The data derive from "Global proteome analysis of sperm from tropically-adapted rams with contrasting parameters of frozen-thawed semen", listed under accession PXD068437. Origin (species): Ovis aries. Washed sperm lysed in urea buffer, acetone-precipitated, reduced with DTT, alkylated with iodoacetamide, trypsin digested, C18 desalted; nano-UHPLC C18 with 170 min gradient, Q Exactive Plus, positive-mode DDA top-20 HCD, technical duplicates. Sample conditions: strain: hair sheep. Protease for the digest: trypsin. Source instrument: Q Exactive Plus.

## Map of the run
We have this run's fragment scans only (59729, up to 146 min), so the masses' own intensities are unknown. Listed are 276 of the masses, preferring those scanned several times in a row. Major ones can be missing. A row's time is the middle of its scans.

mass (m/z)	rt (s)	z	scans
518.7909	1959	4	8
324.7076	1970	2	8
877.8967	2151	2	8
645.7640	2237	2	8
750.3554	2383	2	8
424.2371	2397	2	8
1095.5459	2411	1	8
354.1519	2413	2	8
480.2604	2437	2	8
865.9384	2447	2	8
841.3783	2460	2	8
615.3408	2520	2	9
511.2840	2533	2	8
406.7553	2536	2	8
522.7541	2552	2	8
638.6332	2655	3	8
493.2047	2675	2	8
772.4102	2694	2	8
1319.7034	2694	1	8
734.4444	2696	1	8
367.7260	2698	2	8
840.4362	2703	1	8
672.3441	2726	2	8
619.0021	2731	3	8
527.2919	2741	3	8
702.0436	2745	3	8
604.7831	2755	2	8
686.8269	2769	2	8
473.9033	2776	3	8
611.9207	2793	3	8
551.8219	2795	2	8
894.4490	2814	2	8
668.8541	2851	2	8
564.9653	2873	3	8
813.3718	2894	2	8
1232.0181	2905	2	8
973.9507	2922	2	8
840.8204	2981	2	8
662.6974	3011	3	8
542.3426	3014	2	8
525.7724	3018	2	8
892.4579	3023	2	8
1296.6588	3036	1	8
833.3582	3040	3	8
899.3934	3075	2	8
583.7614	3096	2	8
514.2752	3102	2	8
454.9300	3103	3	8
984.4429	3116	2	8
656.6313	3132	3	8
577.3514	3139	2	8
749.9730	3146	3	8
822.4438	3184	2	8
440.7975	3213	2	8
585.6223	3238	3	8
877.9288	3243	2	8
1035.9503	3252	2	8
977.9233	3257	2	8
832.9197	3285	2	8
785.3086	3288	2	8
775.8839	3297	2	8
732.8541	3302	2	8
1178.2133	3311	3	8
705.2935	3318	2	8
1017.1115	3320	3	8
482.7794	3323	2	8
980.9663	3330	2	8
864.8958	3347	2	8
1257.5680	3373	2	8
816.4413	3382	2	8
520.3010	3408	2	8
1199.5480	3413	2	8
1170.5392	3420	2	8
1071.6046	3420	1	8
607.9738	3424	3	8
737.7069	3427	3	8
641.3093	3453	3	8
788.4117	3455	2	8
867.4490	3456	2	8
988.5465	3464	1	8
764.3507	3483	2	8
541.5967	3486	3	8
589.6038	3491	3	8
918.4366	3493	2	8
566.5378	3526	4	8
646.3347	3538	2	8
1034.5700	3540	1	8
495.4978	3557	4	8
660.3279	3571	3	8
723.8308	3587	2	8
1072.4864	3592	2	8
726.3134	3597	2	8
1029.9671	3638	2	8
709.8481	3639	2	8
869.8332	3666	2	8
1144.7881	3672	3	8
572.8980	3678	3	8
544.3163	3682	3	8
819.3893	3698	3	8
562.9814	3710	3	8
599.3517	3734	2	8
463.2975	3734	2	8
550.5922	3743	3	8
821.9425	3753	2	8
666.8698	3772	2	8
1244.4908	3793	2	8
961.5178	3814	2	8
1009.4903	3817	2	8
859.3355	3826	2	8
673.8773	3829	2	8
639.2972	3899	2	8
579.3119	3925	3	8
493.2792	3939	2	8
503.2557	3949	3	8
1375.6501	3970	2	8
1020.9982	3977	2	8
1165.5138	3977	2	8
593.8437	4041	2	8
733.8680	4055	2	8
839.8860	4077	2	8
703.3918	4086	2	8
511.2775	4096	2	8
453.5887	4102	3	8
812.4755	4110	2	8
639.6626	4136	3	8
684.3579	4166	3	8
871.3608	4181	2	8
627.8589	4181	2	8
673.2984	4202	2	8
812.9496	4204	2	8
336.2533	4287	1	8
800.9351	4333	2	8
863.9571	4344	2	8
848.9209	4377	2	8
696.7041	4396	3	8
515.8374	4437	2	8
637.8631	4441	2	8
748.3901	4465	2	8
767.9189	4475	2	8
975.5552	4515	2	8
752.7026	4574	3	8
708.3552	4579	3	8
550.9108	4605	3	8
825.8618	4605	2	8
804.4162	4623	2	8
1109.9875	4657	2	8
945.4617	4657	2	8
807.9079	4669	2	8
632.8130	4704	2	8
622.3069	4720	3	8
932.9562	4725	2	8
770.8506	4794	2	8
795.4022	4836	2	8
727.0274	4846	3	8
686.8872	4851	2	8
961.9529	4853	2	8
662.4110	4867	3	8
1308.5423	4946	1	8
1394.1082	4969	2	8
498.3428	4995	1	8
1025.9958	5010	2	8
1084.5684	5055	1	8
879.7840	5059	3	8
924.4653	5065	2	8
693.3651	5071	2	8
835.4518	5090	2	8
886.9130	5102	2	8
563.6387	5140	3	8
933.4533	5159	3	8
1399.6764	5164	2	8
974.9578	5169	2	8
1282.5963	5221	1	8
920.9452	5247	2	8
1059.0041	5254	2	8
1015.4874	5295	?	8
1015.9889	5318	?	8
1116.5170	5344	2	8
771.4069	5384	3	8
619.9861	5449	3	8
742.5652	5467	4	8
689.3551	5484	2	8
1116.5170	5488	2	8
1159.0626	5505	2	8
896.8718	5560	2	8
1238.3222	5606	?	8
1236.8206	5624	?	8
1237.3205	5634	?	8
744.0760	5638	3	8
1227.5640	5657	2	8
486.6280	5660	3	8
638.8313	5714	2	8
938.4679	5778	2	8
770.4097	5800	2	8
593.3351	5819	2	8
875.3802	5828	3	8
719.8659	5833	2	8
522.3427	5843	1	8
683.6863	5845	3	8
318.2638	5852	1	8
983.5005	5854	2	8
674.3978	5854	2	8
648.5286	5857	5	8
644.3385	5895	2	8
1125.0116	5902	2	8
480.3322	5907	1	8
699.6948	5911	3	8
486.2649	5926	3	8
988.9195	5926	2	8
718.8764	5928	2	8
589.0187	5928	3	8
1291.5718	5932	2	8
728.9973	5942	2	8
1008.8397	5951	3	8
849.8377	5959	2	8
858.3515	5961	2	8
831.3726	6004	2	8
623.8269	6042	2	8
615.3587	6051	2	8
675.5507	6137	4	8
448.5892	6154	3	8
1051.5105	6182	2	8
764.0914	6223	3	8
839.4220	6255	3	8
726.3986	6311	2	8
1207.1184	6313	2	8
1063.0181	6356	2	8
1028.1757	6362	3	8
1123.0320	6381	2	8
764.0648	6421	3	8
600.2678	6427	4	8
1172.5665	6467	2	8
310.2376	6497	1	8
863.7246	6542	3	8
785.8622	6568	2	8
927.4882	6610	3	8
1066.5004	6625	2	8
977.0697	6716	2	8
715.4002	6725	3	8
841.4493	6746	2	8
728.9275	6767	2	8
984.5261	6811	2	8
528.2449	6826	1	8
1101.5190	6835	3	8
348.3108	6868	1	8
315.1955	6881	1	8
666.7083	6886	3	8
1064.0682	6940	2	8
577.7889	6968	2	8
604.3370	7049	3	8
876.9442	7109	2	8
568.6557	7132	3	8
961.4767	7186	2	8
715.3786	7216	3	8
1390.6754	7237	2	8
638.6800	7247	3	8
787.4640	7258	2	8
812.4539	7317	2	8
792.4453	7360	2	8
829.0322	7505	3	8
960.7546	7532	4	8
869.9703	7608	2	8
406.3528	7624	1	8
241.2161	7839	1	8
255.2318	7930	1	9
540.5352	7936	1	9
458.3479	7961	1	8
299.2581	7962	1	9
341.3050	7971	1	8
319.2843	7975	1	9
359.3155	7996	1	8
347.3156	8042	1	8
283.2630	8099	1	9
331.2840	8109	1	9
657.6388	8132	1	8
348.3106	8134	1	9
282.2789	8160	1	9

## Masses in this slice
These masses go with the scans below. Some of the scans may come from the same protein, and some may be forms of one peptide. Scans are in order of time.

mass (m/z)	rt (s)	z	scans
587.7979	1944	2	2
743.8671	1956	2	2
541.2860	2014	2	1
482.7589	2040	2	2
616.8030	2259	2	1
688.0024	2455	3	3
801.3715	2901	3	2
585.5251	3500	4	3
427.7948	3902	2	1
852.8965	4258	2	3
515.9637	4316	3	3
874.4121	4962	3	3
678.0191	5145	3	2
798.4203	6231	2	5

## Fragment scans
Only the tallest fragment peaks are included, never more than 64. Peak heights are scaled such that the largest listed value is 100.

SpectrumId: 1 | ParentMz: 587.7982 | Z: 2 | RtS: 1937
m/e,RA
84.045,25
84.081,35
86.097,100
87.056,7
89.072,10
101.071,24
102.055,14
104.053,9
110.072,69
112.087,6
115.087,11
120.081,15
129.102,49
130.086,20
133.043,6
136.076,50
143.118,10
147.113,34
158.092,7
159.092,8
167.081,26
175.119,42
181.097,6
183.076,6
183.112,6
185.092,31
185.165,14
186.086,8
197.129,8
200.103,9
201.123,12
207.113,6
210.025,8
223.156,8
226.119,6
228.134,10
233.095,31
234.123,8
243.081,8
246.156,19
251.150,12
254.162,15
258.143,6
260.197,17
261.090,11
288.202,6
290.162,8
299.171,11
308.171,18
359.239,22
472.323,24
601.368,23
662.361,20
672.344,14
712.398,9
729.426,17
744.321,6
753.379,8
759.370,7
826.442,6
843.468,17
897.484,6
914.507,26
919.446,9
Peak annotations:
immonium L/I: 86.097
y1: 175.119
a2: 233.095
y8: 914.507
immonium E-H2O: 84.045
y4: 472.323
immonium Q: 101.071
y5: 601.368
y3: 359.239
y2: 246.156
y7: 843.468
y6: 729.426
a1: 102.055
b2: 261.090
immonium M: 104.053
y6-NH3: 712.398
b2-H2O: 243.081
immonium N: 87.056
y1-NH3: 158.092
y7-NH3: 826.442
immonium R-NH3: 112.087
y8-NH3: 897.484
Peptide candidates:
1. EMANQELLAR [0.99]

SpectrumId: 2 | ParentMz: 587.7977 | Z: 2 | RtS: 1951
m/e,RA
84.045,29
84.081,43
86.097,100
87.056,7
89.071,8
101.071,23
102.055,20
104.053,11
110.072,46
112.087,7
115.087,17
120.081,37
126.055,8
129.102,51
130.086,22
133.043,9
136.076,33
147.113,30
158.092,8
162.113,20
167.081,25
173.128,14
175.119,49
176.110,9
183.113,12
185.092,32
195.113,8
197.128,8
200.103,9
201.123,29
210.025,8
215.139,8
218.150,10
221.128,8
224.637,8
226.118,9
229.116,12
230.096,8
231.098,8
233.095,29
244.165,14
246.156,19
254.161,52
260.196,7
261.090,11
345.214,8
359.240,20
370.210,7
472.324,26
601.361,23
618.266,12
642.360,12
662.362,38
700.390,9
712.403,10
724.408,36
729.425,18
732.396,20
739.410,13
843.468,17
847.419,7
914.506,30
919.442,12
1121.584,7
Same precursor as scan 1 and at about the same time. The peaks in common include that scan's y1, y2, y3, y4, y5, y6, y7 and y8.
Peak annotations:
immonium L/I: 86.097
y1: 175.119
y8: 914.506
a2: 233.095
immonium E-H2O: 84.045
y4: 472.324
y5: 601.361
immonium Q: 101.071
y3: 359.240
a1: 102.055
y2: 246.156
y6: 729.425
y7: 843.468
b2: 261.090
immonium M: 104.053
y6-NH3: 712.403
y1-NH3: 158.092
immonium N: 87.056
immonium R-NH3: 112.087
Peptide candidates:
1. EMANQELLAR [0.99]

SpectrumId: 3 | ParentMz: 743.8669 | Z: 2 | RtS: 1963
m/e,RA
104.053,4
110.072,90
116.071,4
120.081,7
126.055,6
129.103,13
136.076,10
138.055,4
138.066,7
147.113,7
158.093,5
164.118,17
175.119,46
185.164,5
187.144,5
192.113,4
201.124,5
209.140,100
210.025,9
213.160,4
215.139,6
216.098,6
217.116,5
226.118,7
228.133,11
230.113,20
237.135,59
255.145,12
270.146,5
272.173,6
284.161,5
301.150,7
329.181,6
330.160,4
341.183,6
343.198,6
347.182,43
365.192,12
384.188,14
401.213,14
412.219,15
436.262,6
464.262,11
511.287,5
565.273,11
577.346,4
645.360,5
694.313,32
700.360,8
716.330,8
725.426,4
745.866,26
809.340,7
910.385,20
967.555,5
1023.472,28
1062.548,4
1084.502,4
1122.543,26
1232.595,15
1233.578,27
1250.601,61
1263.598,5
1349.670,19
Peak annotations:
a2: 209.140
immonium H: 110.072
y10: 1250.601
b2: 237.135
y1: 175.119
b3-H2O: 347.182
y5: 694.313
y8: 1023.472
y10-NH3: 1233.578
y9: 1122.543
y7: 910.385
y11: 1349.670
y10-H2O: 1232.595
b3: 365.192
b4: 464.262
y4: 565.273
int. VQ: 228.133
immonium F: 120.081
y6: 809.340
int. LT: 215.139
int. LT-CO: 187.144
int. VL-CO: 185.164
y1-NH3: 158.093
int. VL: 213.160
b5: 577.346
Peptide candidates:
1. HVQVLTDEQFDR [0.99]

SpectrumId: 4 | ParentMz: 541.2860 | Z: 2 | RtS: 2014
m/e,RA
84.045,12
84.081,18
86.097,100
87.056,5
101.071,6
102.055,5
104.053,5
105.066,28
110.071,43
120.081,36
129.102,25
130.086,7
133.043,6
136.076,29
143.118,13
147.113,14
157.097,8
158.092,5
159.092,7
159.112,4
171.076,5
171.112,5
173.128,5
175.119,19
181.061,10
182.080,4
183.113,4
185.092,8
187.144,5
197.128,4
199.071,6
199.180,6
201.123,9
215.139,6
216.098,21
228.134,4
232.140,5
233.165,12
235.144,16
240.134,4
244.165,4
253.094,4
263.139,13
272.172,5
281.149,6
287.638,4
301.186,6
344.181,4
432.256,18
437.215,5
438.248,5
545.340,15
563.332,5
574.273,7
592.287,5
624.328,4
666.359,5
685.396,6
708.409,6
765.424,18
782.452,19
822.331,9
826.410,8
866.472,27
Peak annotations:
immonium L/I: 86.097
immonium Y: 136.076
y8: 866.472
b2: 216.098
y1: 175.119
y4: 432.256
y7: 765.424
y5: 545.340
immonium Q-NH3: 84.045
y6: 708.409
immonium Q: 101.071
b2-NH3: 199.071
y2: 232.140
y1-NH3: 158.092
Peptide candidates:
1. SQTGYISLGR [0.99]

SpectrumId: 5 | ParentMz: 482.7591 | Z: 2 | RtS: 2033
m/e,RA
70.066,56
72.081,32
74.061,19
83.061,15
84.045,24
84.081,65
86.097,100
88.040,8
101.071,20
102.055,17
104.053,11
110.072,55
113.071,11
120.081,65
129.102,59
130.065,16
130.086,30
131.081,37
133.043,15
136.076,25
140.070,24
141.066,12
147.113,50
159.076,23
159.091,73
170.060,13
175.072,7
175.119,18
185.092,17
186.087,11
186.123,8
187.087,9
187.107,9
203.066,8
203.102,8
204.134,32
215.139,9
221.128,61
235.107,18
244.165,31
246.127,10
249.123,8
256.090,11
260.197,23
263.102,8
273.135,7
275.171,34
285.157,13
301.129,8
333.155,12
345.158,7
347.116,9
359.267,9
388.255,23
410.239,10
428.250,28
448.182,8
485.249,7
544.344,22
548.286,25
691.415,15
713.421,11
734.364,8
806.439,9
Peak annotations:
immonium L/I: 86.097
immonium F: 120.081
immonium K-NH3: 84.081
y1-H2O: 129.102
y1: 147.113
a2: 131.081
immonium V: 72.081
y4^2: 244.165
y1-NH3: 130.086
immonium Q-NH3: 84.045
b2: 159.076
y2: 260.197
y5: 544.344
immonium Q: 101.071
y6: 691.415
int. GQV: 285.157
int. FGQ: 333.155
b2-H2O: 141.066
b3-H2O: 256.090
y3: 359.267
y7: 806.439
int. DFGQ: 448.182
immonium D: 88.040
Peptide candidates:
1. ASDFGQVLK [0.99]

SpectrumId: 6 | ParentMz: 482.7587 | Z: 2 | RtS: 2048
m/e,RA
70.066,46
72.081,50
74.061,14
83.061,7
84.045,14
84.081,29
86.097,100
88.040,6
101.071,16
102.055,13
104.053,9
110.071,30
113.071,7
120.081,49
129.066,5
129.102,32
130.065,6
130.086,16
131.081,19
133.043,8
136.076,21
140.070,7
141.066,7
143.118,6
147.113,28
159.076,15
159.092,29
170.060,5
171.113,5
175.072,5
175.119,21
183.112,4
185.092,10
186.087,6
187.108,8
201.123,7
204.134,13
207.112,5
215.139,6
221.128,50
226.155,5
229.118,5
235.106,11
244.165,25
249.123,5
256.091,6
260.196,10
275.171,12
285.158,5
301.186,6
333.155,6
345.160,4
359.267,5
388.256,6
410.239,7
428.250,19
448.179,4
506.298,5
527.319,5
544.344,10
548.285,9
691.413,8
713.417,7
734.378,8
Same precursor as scan 5 and at about the same time. Recurring here: scan 5's b2, y1, y2, y3, y4^2, y5 and y6.
Peak annotations:
immonium L/I: 86.097
immonium V: 72.081
immonium F: 120.081
y1-H2O: 129.102
immonium K-NH3: 84.081
y1: 147.113
y4^2: 244.165
a2: 131.081
y1-NH3: 130.086
immonium Q: 101.071
b2: 159.076
immonium Q-NH3: 84.045
y5: 544.344
y2: 260.196
y6: 691.413
b2-H2O: 141.066
b3-H2O: 256.091
int. FGQ: 333.155
immonium D: 88.040
int. GQV: 285.158
y5-NH3: 527.319
y3: 359.267
int. DFGQ: 448.179
Peptide candidates:
1. ASDFGQVLK [0.99]

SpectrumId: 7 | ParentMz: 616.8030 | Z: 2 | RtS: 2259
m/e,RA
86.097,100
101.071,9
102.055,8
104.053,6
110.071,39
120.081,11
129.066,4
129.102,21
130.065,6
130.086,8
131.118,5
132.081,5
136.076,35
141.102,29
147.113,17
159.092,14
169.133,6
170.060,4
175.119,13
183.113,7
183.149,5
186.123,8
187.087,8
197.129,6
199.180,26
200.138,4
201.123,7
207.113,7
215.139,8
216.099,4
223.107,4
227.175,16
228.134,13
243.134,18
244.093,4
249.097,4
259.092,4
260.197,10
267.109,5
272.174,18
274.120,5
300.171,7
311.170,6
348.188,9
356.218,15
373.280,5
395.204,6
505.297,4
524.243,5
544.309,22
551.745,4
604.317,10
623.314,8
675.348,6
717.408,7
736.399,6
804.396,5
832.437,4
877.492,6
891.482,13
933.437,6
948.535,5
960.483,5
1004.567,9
Peak annotations:
immonium L/I: 86.097
y5: 544.309
y1-H2O: 129.102
a2: 272.174
y1: 147.113
immonium W: 159.092
y3: 348.188
immonium E: 102.055
y1-NH3: 130.086
b2: 300.171
immonium M: 104.053
int. PVN: 311.170
y6: 675.348
y8: 933.437
y7: 804.396
y9-NH3^2: 551.745
Peptide candidates:
1. LWEEMPVNSK [0.99]

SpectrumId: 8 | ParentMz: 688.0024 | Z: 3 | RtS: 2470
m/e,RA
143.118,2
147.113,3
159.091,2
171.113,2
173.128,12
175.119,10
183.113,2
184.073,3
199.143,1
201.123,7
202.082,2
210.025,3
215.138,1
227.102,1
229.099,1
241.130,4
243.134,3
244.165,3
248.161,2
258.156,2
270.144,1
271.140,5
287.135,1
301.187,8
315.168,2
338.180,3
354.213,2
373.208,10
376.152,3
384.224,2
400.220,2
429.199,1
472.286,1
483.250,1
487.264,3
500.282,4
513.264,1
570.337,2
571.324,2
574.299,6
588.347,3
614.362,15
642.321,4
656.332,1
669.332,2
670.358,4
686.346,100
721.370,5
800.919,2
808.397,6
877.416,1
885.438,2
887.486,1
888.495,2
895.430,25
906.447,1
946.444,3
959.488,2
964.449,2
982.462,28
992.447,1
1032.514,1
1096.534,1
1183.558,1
Peak annotations:
y16^2: 946.444
y1: 147.113
a2: 143.118
y2: 248.161
b2: 171.113
y7: 888.495
Peptide candidates:
1. VADSELAC(cam)EQAHQYLVTK [0.90]

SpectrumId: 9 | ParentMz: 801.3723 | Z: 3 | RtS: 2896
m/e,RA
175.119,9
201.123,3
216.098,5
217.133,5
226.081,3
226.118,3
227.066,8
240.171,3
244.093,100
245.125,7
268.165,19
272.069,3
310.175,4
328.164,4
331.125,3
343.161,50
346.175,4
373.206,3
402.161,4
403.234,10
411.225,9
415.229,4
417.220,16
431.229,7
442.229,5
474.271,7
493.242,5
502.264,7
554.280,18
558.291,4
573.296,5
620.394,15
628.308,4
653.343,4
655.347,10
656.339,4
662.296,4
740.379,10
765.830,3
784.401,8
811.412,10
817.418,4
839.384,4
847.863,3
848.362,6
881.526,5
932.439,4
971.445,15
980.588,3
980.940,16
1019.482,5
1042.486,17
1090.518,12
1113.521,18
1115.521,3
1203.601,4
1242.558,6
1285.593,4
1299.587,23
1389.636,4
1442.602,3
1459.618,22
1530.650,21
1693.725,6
Peak annotations:
b2: 244.093
b3: 343.161
y13: 1299.587
y14: 1459.618
y15: 1530.650
int. PGL: 268.165
y11: 1113.521
y5: 554.280
y10: 1042.486
y4: 417.220
y19^2: 980.940
y9: 971.445
y8: 811.412
y7: 740.379
y1: 175.119
b2-NH3: 227.066
int. PGLYA: 502.264
int. PGLY: 431.229
y12: 1242.558
y16: 1693.725
a2: 216.098
b4: 442.229
int. PGLYAC(cam): 662.296
y6: 653.343
b2-H2O: 226.081
y15^2: 765.830
Peptide candidates:
1. DQVVPGLYAC(cam)GEAAC(cam)ASVHGANR [0.99]

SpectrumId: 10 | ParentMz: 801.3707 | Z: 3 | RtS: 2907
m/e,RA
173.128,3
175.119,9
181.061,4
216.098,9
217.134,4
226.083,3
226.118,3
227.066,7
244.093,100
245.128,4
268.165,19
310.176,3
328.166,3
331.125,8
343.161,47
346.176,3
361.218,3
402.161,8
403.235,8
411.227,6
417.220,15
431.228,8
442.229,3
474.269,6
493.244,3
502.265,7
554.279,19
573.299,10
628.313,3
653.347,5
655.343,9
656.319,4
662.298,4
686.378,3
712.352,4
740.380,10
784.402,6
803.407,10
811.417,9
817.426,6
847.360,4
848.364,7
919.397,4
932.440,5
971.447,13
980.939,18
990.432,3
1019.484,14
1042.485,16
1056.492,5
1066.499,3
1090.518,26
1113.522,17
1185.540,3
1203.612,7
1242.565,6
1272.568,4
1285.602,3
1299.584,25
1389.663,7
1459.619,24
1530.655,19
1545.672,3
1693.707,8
The same precursor as scan 9 and at about the same time. Recurring here: that scan's y10, y11, y12, y13, y14, y15, y16 and y19^2.
Peak annotations:
b2: 244.093
b3: 343.161
y13: 1299.584
y14: 1459.619
y15: 1530.655
y5: 554.279
int. PGL: 268.165
y19^2: 980.939
y11: 1113.522
y10: 1042.485
y4: 417.220
y9: 971.447
y7: 740.380
y1: 175.119
y8: 811.417
a2: 216.098
int. PGLY: 431.228
y16: 1693.707
b2-NH3: 227.066
int. PGLYA: 502.265
y12: 1242.565
y6: 653.347
int. PGLYAC(cam): 662.298
y16^2: 847.360
b4: 442.229
b2-H2O: 226.083
Peptide candidates:
1. DQVVPGLYAC(cam)GEAAC(cam)ASVHGANR [0.99]

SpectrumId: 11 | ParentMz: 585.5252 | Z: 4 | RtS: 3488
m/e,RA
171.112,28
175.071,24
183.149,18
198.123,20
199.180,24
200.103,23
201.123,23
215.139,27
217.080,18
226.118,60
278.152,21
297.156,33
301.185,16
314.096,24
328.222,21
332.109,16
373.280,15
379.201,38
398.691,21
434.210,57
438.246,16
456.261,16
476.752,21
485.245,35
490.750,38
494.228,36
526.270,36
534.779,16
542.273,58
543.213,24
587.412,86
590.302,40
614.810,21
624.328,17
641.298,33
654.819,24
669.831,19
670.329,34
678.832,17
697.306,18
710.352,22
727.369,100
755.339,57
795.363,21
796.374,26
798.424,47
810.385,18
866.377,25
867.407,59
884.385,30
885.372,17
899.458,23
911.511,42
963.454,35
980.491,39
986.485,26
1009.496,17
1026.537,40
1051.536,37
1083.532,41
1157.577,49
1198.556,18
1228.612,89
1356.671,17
Peak annotations:
b8: 867.407
y6: 755.339
b8^2: 434.210
b11^2: 590.302
b9: 980.491
b9^2: 490.750
y3: 379.201
b10: 1051.536
b10^2: 526.270
y4: 494.228
y5: 641.298
y7: 884.385
b2: 171.112
b7: 796.374
y7-H2O: 866.377
b12^2: 654.819
b7^2: 398.691
y2: 278.152
Peptide candidates:
1. AVTSHYHAIAQEFENFDTMK [0.99]

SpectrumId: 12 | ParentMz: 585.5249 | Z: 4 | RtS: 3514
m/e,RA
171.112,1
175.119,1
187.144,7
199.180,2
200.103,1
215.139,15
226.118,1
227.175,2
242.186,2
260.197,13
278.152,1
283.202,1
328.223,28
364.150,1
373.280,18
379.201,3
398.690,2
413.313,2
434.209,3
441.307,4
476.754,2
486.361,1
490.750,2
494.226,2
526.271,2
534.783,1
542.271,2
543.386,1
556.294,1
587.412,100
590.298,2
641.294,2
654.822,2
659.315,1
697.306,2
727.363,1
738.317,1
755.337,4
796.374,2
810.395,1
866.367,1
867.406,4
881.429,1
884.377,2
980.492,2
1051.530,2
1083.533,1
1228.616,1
Same precursor as scan 11 and at about the same time. Shared peaks include that scan's b11^2, b12^2, y2, y3, y4, y5, y6 and y7.
Peak annotations:
b8: 867.406
y6: 755.337
b8^2: 434.209
y3: 379.201
y4: 494.226
b10: 1051.530
y5: 641.294
b10^2: 526.271
b9^2: 490.750
b11^2: 590.298
b9: 980.492
y7: 884.377
b7: 796.374
b7^2: 398.690
b12^2: 654.822
y2: 278.152
b6: 659.315
b2: 171.112
y7-H2O: 866.367
y6-NH3: 738.317
Peptide candidates:
1. AVTSHYHAIAQEFENFDTMK [0.99]

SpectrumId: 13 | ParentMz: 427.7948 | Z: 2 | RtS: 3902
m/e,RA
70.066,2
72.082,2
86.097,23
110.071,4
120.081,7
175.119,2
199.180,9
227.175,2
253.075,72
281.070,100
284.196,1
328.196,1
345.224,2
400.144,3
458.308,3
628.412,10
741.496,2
Peak annotations:
immonium L/I: 86.097
y6: 628.412
a2: 199.180
y4: 458.308
y1: 175.119
b2: 227.175
y3: 345.224
y7: 741.496
b3: 284.196
y3-NH3: 328.196
Peptide candidates:
1. LLGLLGLR [0.95]

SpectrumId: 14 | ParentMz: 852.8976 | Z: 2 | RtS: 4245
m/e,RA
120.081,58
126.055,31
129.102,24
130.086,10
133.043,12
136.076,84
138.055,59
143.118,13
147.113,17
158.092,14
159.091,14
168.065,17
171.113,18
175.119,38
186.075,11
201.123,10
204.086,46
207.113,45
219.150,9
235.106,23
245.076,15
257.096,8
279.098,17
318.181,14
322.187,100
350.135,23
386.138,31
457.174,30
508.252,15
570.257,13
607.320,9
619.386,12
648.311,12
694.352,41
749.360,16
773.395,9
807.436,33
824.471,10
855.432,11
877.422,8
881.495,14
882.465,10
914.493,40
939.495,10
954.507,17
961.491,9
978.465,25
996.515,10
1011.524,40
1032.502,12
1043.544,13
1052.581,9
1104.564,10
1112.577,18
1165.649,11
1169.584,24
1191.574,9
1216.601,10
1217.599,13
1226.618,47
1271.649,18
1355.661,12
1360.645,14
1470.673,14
Peak annotations:
y2: 322.187
immonium Y: 136.076
immonium F: 120.081
y12: 1226.618
a2: 207.113
y6: 694.352
y9: 1011.524
y1: 175.119
y7: 807.436
y11: 1169.584
b3: 350.135
b2: 235.106
y10: 1112.577
int. VA: 171.113
int. YD: 279.098
y8: 954.507
int. DE: 245.076
y4: 508.252
y14: 1470.673
int. GFL: 318.181
y1-NH3: 158.092
int. VA-CO: 143.118
y13: 1355.661
int. LS: 201.123
y5: 607.320
Peptide candidates:
1. AYDEGGTGFLSVADFR [0.99]

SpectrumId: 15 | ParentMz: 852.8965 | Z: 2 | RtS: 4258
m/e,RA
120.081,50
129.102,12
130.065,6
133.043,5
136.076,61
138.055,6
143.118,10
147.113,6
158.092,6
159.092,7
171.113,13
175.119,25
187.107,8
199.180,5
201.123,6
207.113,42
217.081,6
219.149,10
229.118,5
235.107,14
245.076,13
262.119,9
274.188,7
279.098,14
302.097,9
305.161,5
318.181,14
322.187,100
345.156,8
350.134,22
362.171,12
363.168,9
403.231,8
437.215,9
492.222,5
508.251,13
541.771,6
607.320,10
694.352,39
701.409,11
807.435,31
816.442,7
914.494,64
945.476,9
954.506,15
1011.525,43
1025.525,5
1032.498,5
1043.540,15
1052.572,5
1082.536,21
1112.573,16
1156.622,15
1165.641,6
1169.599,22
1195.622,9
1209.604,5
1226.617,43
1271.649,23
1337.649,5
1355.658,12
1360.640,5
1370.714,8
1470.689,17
The same precursor as scan 14 and at about the same time. The peaks in common include scan 14's y7, y8, y9, y10, y11, y12, y13 and y14.
Peak annotations:
y2: 322.187
immonium Y: 136.076
immonium F: 120.081
y9: 1011.525
y12: 1226.617
a2: 207.113
y6: 694.352
y7: 807.435
y1: 175.119
b3: 350.134
y11: 1169.599
y14: 1470.689
y10: 1112.573
y8: 954.506
int. GFL: 318.181
b2: 235.107
int. YD: 279.098
y4: 508.251
int. VA: 171.113
int. DE: 245.076
y13: 1355.658
y5: 607.320
int. VA-CO: 143.118
y3: 437.215
int. DEG: 302.097
int. SV: 187.107
int. LS: 201.123
y1-NH3: 158.092
int. DE-CO: 217.081
y13-H2O: 1337.649
y2-NH3: 305.161
Peptide candidates:
1. AYDEGGTGFLSVADFR [0.99]
Likely also present: FNTFIHEDLWNIR [z=2] - b2 262.119, b3 363.168, y5 701.409, y7 945.476, y8 1082.536, y9 1195.622

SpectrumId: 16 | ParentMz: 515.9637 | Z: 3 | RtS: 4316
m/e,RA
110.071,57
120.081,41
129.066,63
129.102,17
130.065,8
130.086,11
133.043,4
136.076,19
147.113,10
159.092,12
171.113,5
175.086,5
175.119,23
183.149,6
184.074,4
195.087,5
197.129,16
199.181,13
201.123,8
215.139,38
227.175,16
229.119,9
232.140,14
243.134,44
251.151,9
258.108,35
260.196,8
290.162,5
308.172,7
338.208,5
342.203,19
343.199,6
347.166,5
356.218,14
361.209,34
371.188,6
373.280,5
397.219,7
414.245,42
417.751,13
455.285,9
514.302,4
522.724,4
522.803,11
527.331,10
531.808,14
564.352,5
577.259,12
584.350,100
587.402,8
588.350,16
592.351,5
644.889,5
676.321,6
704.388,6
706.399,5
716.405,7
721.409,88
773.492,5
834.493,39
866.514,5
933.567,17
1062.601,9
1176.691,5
Peak annotations:
y6: 584.350
y7: 721.409
b2: 129.066
immonium H: 110.071
int. EI: 243.134
y4: 414.245
y8: 834.493
int. EI-CO: 215.139
b3: 258.108
y7^2: 361.209
y1: 175.119
int. LEV: 342.203
y9: 933.567
int. IL: 227.175
y11^2: 588.350
int. EIL: 356.218
y10^2: 531.808
int. IL-CO: 199.181
y8^2: 417.751
y10-H2O^2: 522.803
y5: 527.331
y10: 1062.601
int. EV: 229.119
int. LH: 251.151
int. ILEV: 455.285
int. EV-CO: 201.123
y4-NH3: 397.219
int. LHG: 308.172
a4: 343.199
b4: 371.188
y7-NH3: 704.388
int. GL: 171.113
int. EIL-H2O: 338.208
int. HG: 195.087
y12^2: 644.889
Peptide candidates:
1. GAEILEVLHGLPAAR [0.99]

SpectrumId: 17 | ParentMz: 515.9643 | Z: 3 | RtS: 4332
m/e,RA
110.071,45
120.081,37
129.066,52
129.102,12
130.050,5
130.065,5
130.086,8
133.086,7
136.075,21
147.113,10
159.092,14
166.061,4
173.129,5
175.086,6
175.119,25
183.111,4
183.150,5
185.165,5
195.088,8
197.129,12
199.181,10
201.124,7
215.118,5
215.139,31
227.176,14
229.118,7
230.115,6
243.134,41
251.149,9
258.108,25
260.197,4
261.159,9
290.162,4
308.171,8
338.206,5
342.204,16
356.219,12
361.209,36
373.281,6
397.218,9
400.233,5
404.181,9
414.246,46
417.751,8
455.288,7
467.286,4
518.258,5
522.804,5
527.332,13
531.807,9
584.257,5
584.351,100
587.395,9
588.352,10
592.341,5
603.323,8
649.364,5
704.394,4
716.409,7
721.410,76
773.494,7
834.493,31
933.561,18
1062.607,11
Same precursor as scan 16 and at about the same time. Recurring here: scan 16's y7, y7^2, y8, y8^2, y9, y10, y10^2 and y11^2.
Peak annotations:
y6: 584.351
y7: 721.410
b2: 129.066
y4: 414.246
immonium H: 110.071
int. EI: 243.134
y7^2: 361.209
int. EI-CO: 215.139
y8: 834.493
b3: 258.108
y1: 175.119
y9: 933.561
int. LEV: 342.204
int. IL: 227.176
y5: 527.332
int. EIL: 356.219
y10: 1062.607
y11^2: 588.352
int. IL-CO: 199.181
y10^2: 531.807
y4-NH3: 397.218
int. LH: 251.149
y8^2: 417.751
int. LHG: 308.171
int. HG: 195.088
int. EV-CO: 201.124
int. ILEV: 455.288
int. EV: 229.118
a3: 230.115
y10-H2O^2: 522.804
int. EIL-H2O: 338.206
y9^2: 467.286
Peptide candidates:
1. GAEILEVLHGLPAAR [0.99]

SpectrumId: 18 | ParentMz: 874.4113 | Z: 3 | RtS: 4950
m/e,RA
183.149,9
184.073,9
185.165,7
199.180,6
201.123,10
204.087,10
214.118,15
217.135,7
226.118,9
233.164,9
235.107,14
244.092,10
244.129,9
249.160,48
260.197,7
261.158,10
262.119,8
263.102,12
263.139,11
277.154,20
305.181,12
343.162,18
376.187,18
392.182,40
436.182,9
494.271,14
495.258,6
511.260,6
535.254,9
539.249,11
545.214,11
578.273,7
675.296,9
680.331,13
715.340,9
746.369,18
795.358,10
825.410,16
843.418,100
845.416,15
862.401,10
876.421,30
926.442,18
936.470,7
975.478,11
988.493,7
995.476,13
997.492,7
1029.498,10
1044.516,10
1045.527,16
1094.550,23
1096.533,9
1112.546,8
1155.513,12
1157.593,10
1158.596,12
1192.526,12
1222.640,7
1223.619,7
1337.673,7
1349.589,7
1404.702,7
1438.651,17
Peak annotations:
y9: 843.418
a2: 249.160
b3: 392.182
y12-H3PO4: 1094.550
b2: 277.154
int. LDF: 376.187
y8: 746.369
y9-H2O: 825.410
int. NV: 214.118
int. SF: 235.107
int. DF: 263.102
y3: 305.181
y12: 1192.526
b4: 539.249
int. FL: 261.158
y2-NH3: 201.123
int. SSFN: 436.182
int. DK: 244.129
int. FL-CO: 233.164
int. FN: 262.119
y11-H3PO4: 997.492
y14-H3PO4: 1337.673
y19-H3PO4^2: 936.470
y6: 578.273
y13-H3PO4: 1222.640
Peptide candidates:
1. YLDFLSSFNVDKPAT(ph)PPATGDSAK [0.98]

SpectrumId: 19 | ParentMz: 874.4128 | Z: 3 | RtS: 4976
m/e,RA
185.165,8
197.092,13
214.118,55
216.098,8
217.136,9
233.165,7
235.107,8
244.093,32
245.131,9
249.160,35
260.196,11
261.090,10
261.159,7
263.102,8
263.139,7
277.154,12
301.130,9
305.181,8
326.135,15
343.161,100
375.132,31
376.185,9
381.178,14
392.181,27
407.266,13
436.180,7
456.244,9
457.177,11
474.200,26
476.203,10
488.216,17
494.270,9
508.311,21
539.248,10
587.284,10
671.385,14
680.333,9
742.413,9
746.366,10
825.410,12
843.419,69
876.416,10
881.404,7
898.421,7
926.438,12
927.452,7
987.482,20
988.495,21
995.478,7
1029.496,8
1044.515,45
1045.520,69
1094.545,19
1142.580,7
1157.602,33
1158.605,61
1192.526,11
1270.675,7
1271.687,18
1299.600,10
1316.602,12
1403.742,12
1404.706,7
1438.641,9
The same precursor as scan 18 and at about the same time. Recurring here: that scan's b2, b3, b4, y3, y8, y9 and y12.
Peak annotations:
y9: 843.419
a2: 249.160
b3: 392.181
y12-H3PO4: 1094.545
y9-H2O: 825.410
b2: 277.154
y12: 1192.526
y8: 746.366
b4: 539.248
y3: 305.181
y17^2: 898.421
Peptide candidates:
1. YLDFLSSFNVDKPAT(ph)PPATGDSAK [0.85]

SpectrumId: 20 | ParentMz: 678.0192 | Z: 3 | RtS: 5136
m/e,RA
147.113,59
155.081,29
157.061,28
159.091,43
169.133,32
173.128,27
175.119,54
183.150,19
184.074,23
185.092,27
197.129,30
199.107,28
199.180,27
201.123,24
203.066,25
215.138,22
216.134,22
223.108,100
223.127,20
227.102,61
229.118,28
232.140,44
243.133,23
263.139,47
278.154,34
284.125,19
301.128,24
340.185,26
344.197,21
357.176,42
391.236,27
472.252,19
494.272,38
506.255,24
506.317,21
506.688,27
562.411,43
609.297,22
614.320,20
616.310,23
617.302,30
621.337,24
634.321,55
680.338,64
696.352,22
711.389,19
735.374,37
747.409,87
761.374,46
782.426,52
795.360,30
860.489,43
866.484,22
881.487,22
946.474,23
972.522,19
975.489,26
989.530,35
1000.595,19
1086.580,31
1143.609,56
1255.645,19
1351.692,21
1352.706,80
Peak annotations:
y6: 747.409
y1: 147.113
y10: 1143.609
y5: 634.321
b7: 761.374
y7: 860.489
int. LQD: 357.176
y8: 989.530
y2: 278.154
y9: 1086.580
y5-NH3: 617.302
y3: 391.236
int. PEL: 340.185
b2: 203.066
y4: 506.255
y5-H2O: 616.310
b9: 946.474
int. PELLQD: 696.352
int. PVF: 344.197
b6: 614.320
int. GPE: 284.125
y8-NH3: 972.522
int. PVFQ: 472.252
Peptide candidates:
1. SDSKPVFQGPELLQDLMK [0.99]

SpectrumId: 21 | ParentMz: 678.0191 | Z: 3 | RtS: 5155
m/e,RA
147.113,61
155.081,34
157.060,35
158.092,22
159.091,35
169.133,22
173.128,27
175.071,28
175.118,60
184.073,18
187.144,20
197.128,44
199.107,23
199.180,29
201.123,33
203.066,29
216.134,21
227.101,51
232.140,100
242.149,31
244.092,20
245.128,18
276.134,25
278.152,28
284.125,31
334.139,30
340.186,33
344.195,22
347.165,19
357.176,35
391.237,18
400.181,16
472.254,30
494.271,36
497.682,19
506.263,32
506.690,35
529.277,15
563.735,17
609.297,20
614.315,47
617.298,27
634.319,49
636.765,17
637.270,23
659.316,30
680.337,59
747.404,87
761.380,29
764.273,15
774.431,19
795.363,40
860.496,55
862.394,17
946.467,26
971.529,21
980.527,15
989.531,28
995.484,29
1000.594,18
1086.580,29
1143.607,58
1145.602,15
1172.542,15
Same precursor as scan 20 and at about the same time. Recurring here: scan 20's y3, y4, y5, y6, y7, y8, y9 and y10.
Peak annotations:
y6: 747.404
y1: 147.113
y10: 1143.607
y7: 860.496
y5: 634.319
b6: 614.315
int. LQD: 357.176
int. PEL: 340.186
y4: 506.263
int. GPE: 284.125
int. PVFQ: 472.254
b7: 761.380
b2: 203.066
y9: 1086.580
y2: 278.152
y8: 989.531
a2: 175.071
y5-NH3: 617.298
b9: 946.467
int. PVF: 344.195
y8-H2O: 971.529
y3: 391.237
b4-H2O: 400.181
int. PVFQG: 529.277
b11: 1172.542
Peptide candidates:
1. SDSKPVFQGPELLQDLMK [0.99]

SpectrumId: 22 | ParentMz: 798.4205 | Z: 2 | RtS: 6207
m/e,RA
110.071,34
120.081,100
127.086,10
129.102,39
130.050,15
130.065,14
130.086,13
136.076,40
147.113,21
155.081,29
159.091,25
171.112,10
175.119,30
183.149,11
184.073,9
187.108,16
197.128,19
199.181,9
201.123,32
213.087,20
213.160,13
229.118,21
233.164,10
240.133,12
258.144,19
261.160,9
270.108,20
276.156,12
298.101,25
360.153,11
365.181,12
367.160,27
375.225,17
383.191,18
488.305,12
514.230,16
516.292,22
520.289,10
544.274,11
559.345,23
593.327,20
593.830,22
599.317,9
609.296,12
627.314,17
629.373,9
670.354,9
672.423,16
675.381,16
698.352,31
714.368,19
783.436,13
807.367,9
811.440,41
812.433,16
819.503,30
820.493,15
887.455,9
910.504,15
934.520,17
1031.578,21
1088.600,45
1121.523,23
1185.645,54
Peak annotations:
immonium F: 120.081
y11: 1185.645
y10: 1088.600
y1-H2O: 129.102
y7: 819.503
int. PGPD: 367.160
b3: 298.101
y5: 559.345
y9^2: 516.292
y11^2 isotope: 593.830
y9: 1031.578
y1: 147.113
y11^2: 593.327
a3: 270.108
y2-H2O: 258.144
y8: 934.520
int. PGPDFL: 627.314
y3: 375.225
y6: 672.423
int. PGPDF: 514.230
y1-NH3: 130.086
y4: 488.305
y2: 276.156
int. PDF: 360.153
int. PDFLA: 544.274
Peptide candidates:
1. (pyro)-QGEIPGPDFLALVEK [0.99]

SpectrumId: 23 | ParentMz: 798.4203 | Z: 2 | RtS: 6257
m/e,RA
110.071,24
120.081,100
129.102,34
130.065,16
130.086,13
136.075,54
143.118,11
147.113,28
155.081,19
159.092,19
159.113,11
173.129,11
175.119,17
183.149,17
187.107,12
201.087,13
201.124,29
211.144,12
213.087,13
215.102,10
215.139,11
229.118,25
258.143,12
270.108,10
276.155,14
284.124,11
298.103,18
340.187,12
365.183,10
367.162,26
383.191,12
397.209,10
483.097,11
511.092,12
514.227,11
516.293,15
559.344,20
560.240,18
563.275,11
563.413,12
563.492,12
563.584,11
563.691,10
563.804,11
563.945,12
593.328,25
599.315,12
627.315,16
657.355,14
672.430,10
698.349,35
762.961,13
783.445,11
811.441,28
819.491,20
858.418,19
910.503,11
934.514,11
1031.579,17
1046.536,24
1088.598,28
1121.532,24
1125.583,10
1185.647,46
Same precursor as scan 22. The peaks in common include scan 22's y6, y7, y8, y9, y9^2, y10, y11 and y11^2.
Peak annotations:
immonium F: 120.081
y11: 1185.647
y1-H2O: 129.102
y1: 147.113
y10: 1088.598
int. PGPD: 367.162
y11^2: 593.328
y5: 559.344
y7: 819.491
b3: 298.103
y9: 1031.579
int. PGPDFL: 627.315
y9^2: 516.293
y2: 276.155
int. PDFLAL: 657.355
y1-NH3: 130.086
y2-H2O: 258.143
int. EIP: 340.187
y8: 934.514
int. PGPDF: 514.227
a3: 270.108
int. GEIP: 397.209
y6: 672.430
Peptide candidates:
1. (pyro)-QGEIPGPDFLALVEK [0.99]

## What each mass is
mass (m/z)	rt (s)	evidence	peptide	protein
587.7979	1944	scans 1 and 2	EMANQELLAR	EFCAB6
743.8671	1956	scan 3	HVQVLTDEQFDR	EFCAB6
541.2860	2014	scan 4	SQTGYISLGR	EFCAB6
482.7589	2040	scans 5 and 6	ASDFGQVLK	EFCAB6
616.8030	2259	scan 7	LWEEMPVNSK	EFCAB6
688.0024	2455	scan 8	VADSELAC(cam)EQAHQYLVTK	EFCAB6
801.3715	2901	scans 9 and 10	DQVVPGLYAC(cam)GEAAC(cam)ASVHGANR	SDHA
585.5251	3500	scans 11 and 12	AVTSHYHAIAQEFENFDTMK	EFCAB6
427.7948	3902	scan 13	LLGLLGLR	EFCAB6
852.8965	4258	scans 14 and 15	AYDEGGTGFLSVADFR	EFCAB6
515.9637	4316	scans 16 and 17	GAEILEVLHGLPAAR	PSMD6
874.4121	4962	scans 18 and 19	YLDFLSSFNVDKPAT(ph)PPATGDSAK	EFCAB6
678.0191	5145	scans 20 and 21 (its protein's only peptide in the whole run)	SDSKPVFQGPELLQDLMK	QRICH2 (rests on one peptide)
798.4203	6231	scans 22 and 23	(pyro)-QGEIPGPDFLALVEK	EFCAB6

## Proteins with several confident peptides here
- Scans 1, 2, 3, 4, 5, 6, 7, 8, 11, 12, 13, 14, 15, 18, 19, 22 and 23: 11 peptides of EF-hand calcium binding domain 6 (EFCAB6, A0AC11AMA9). These scans cover residues 812-819, 855-872, 1007-1016, 1119-1127, 1188-1197, 1201-1220, 1236-1257, 1262-1285, 1365-1379 and 1470-1485 of its 1526 residues.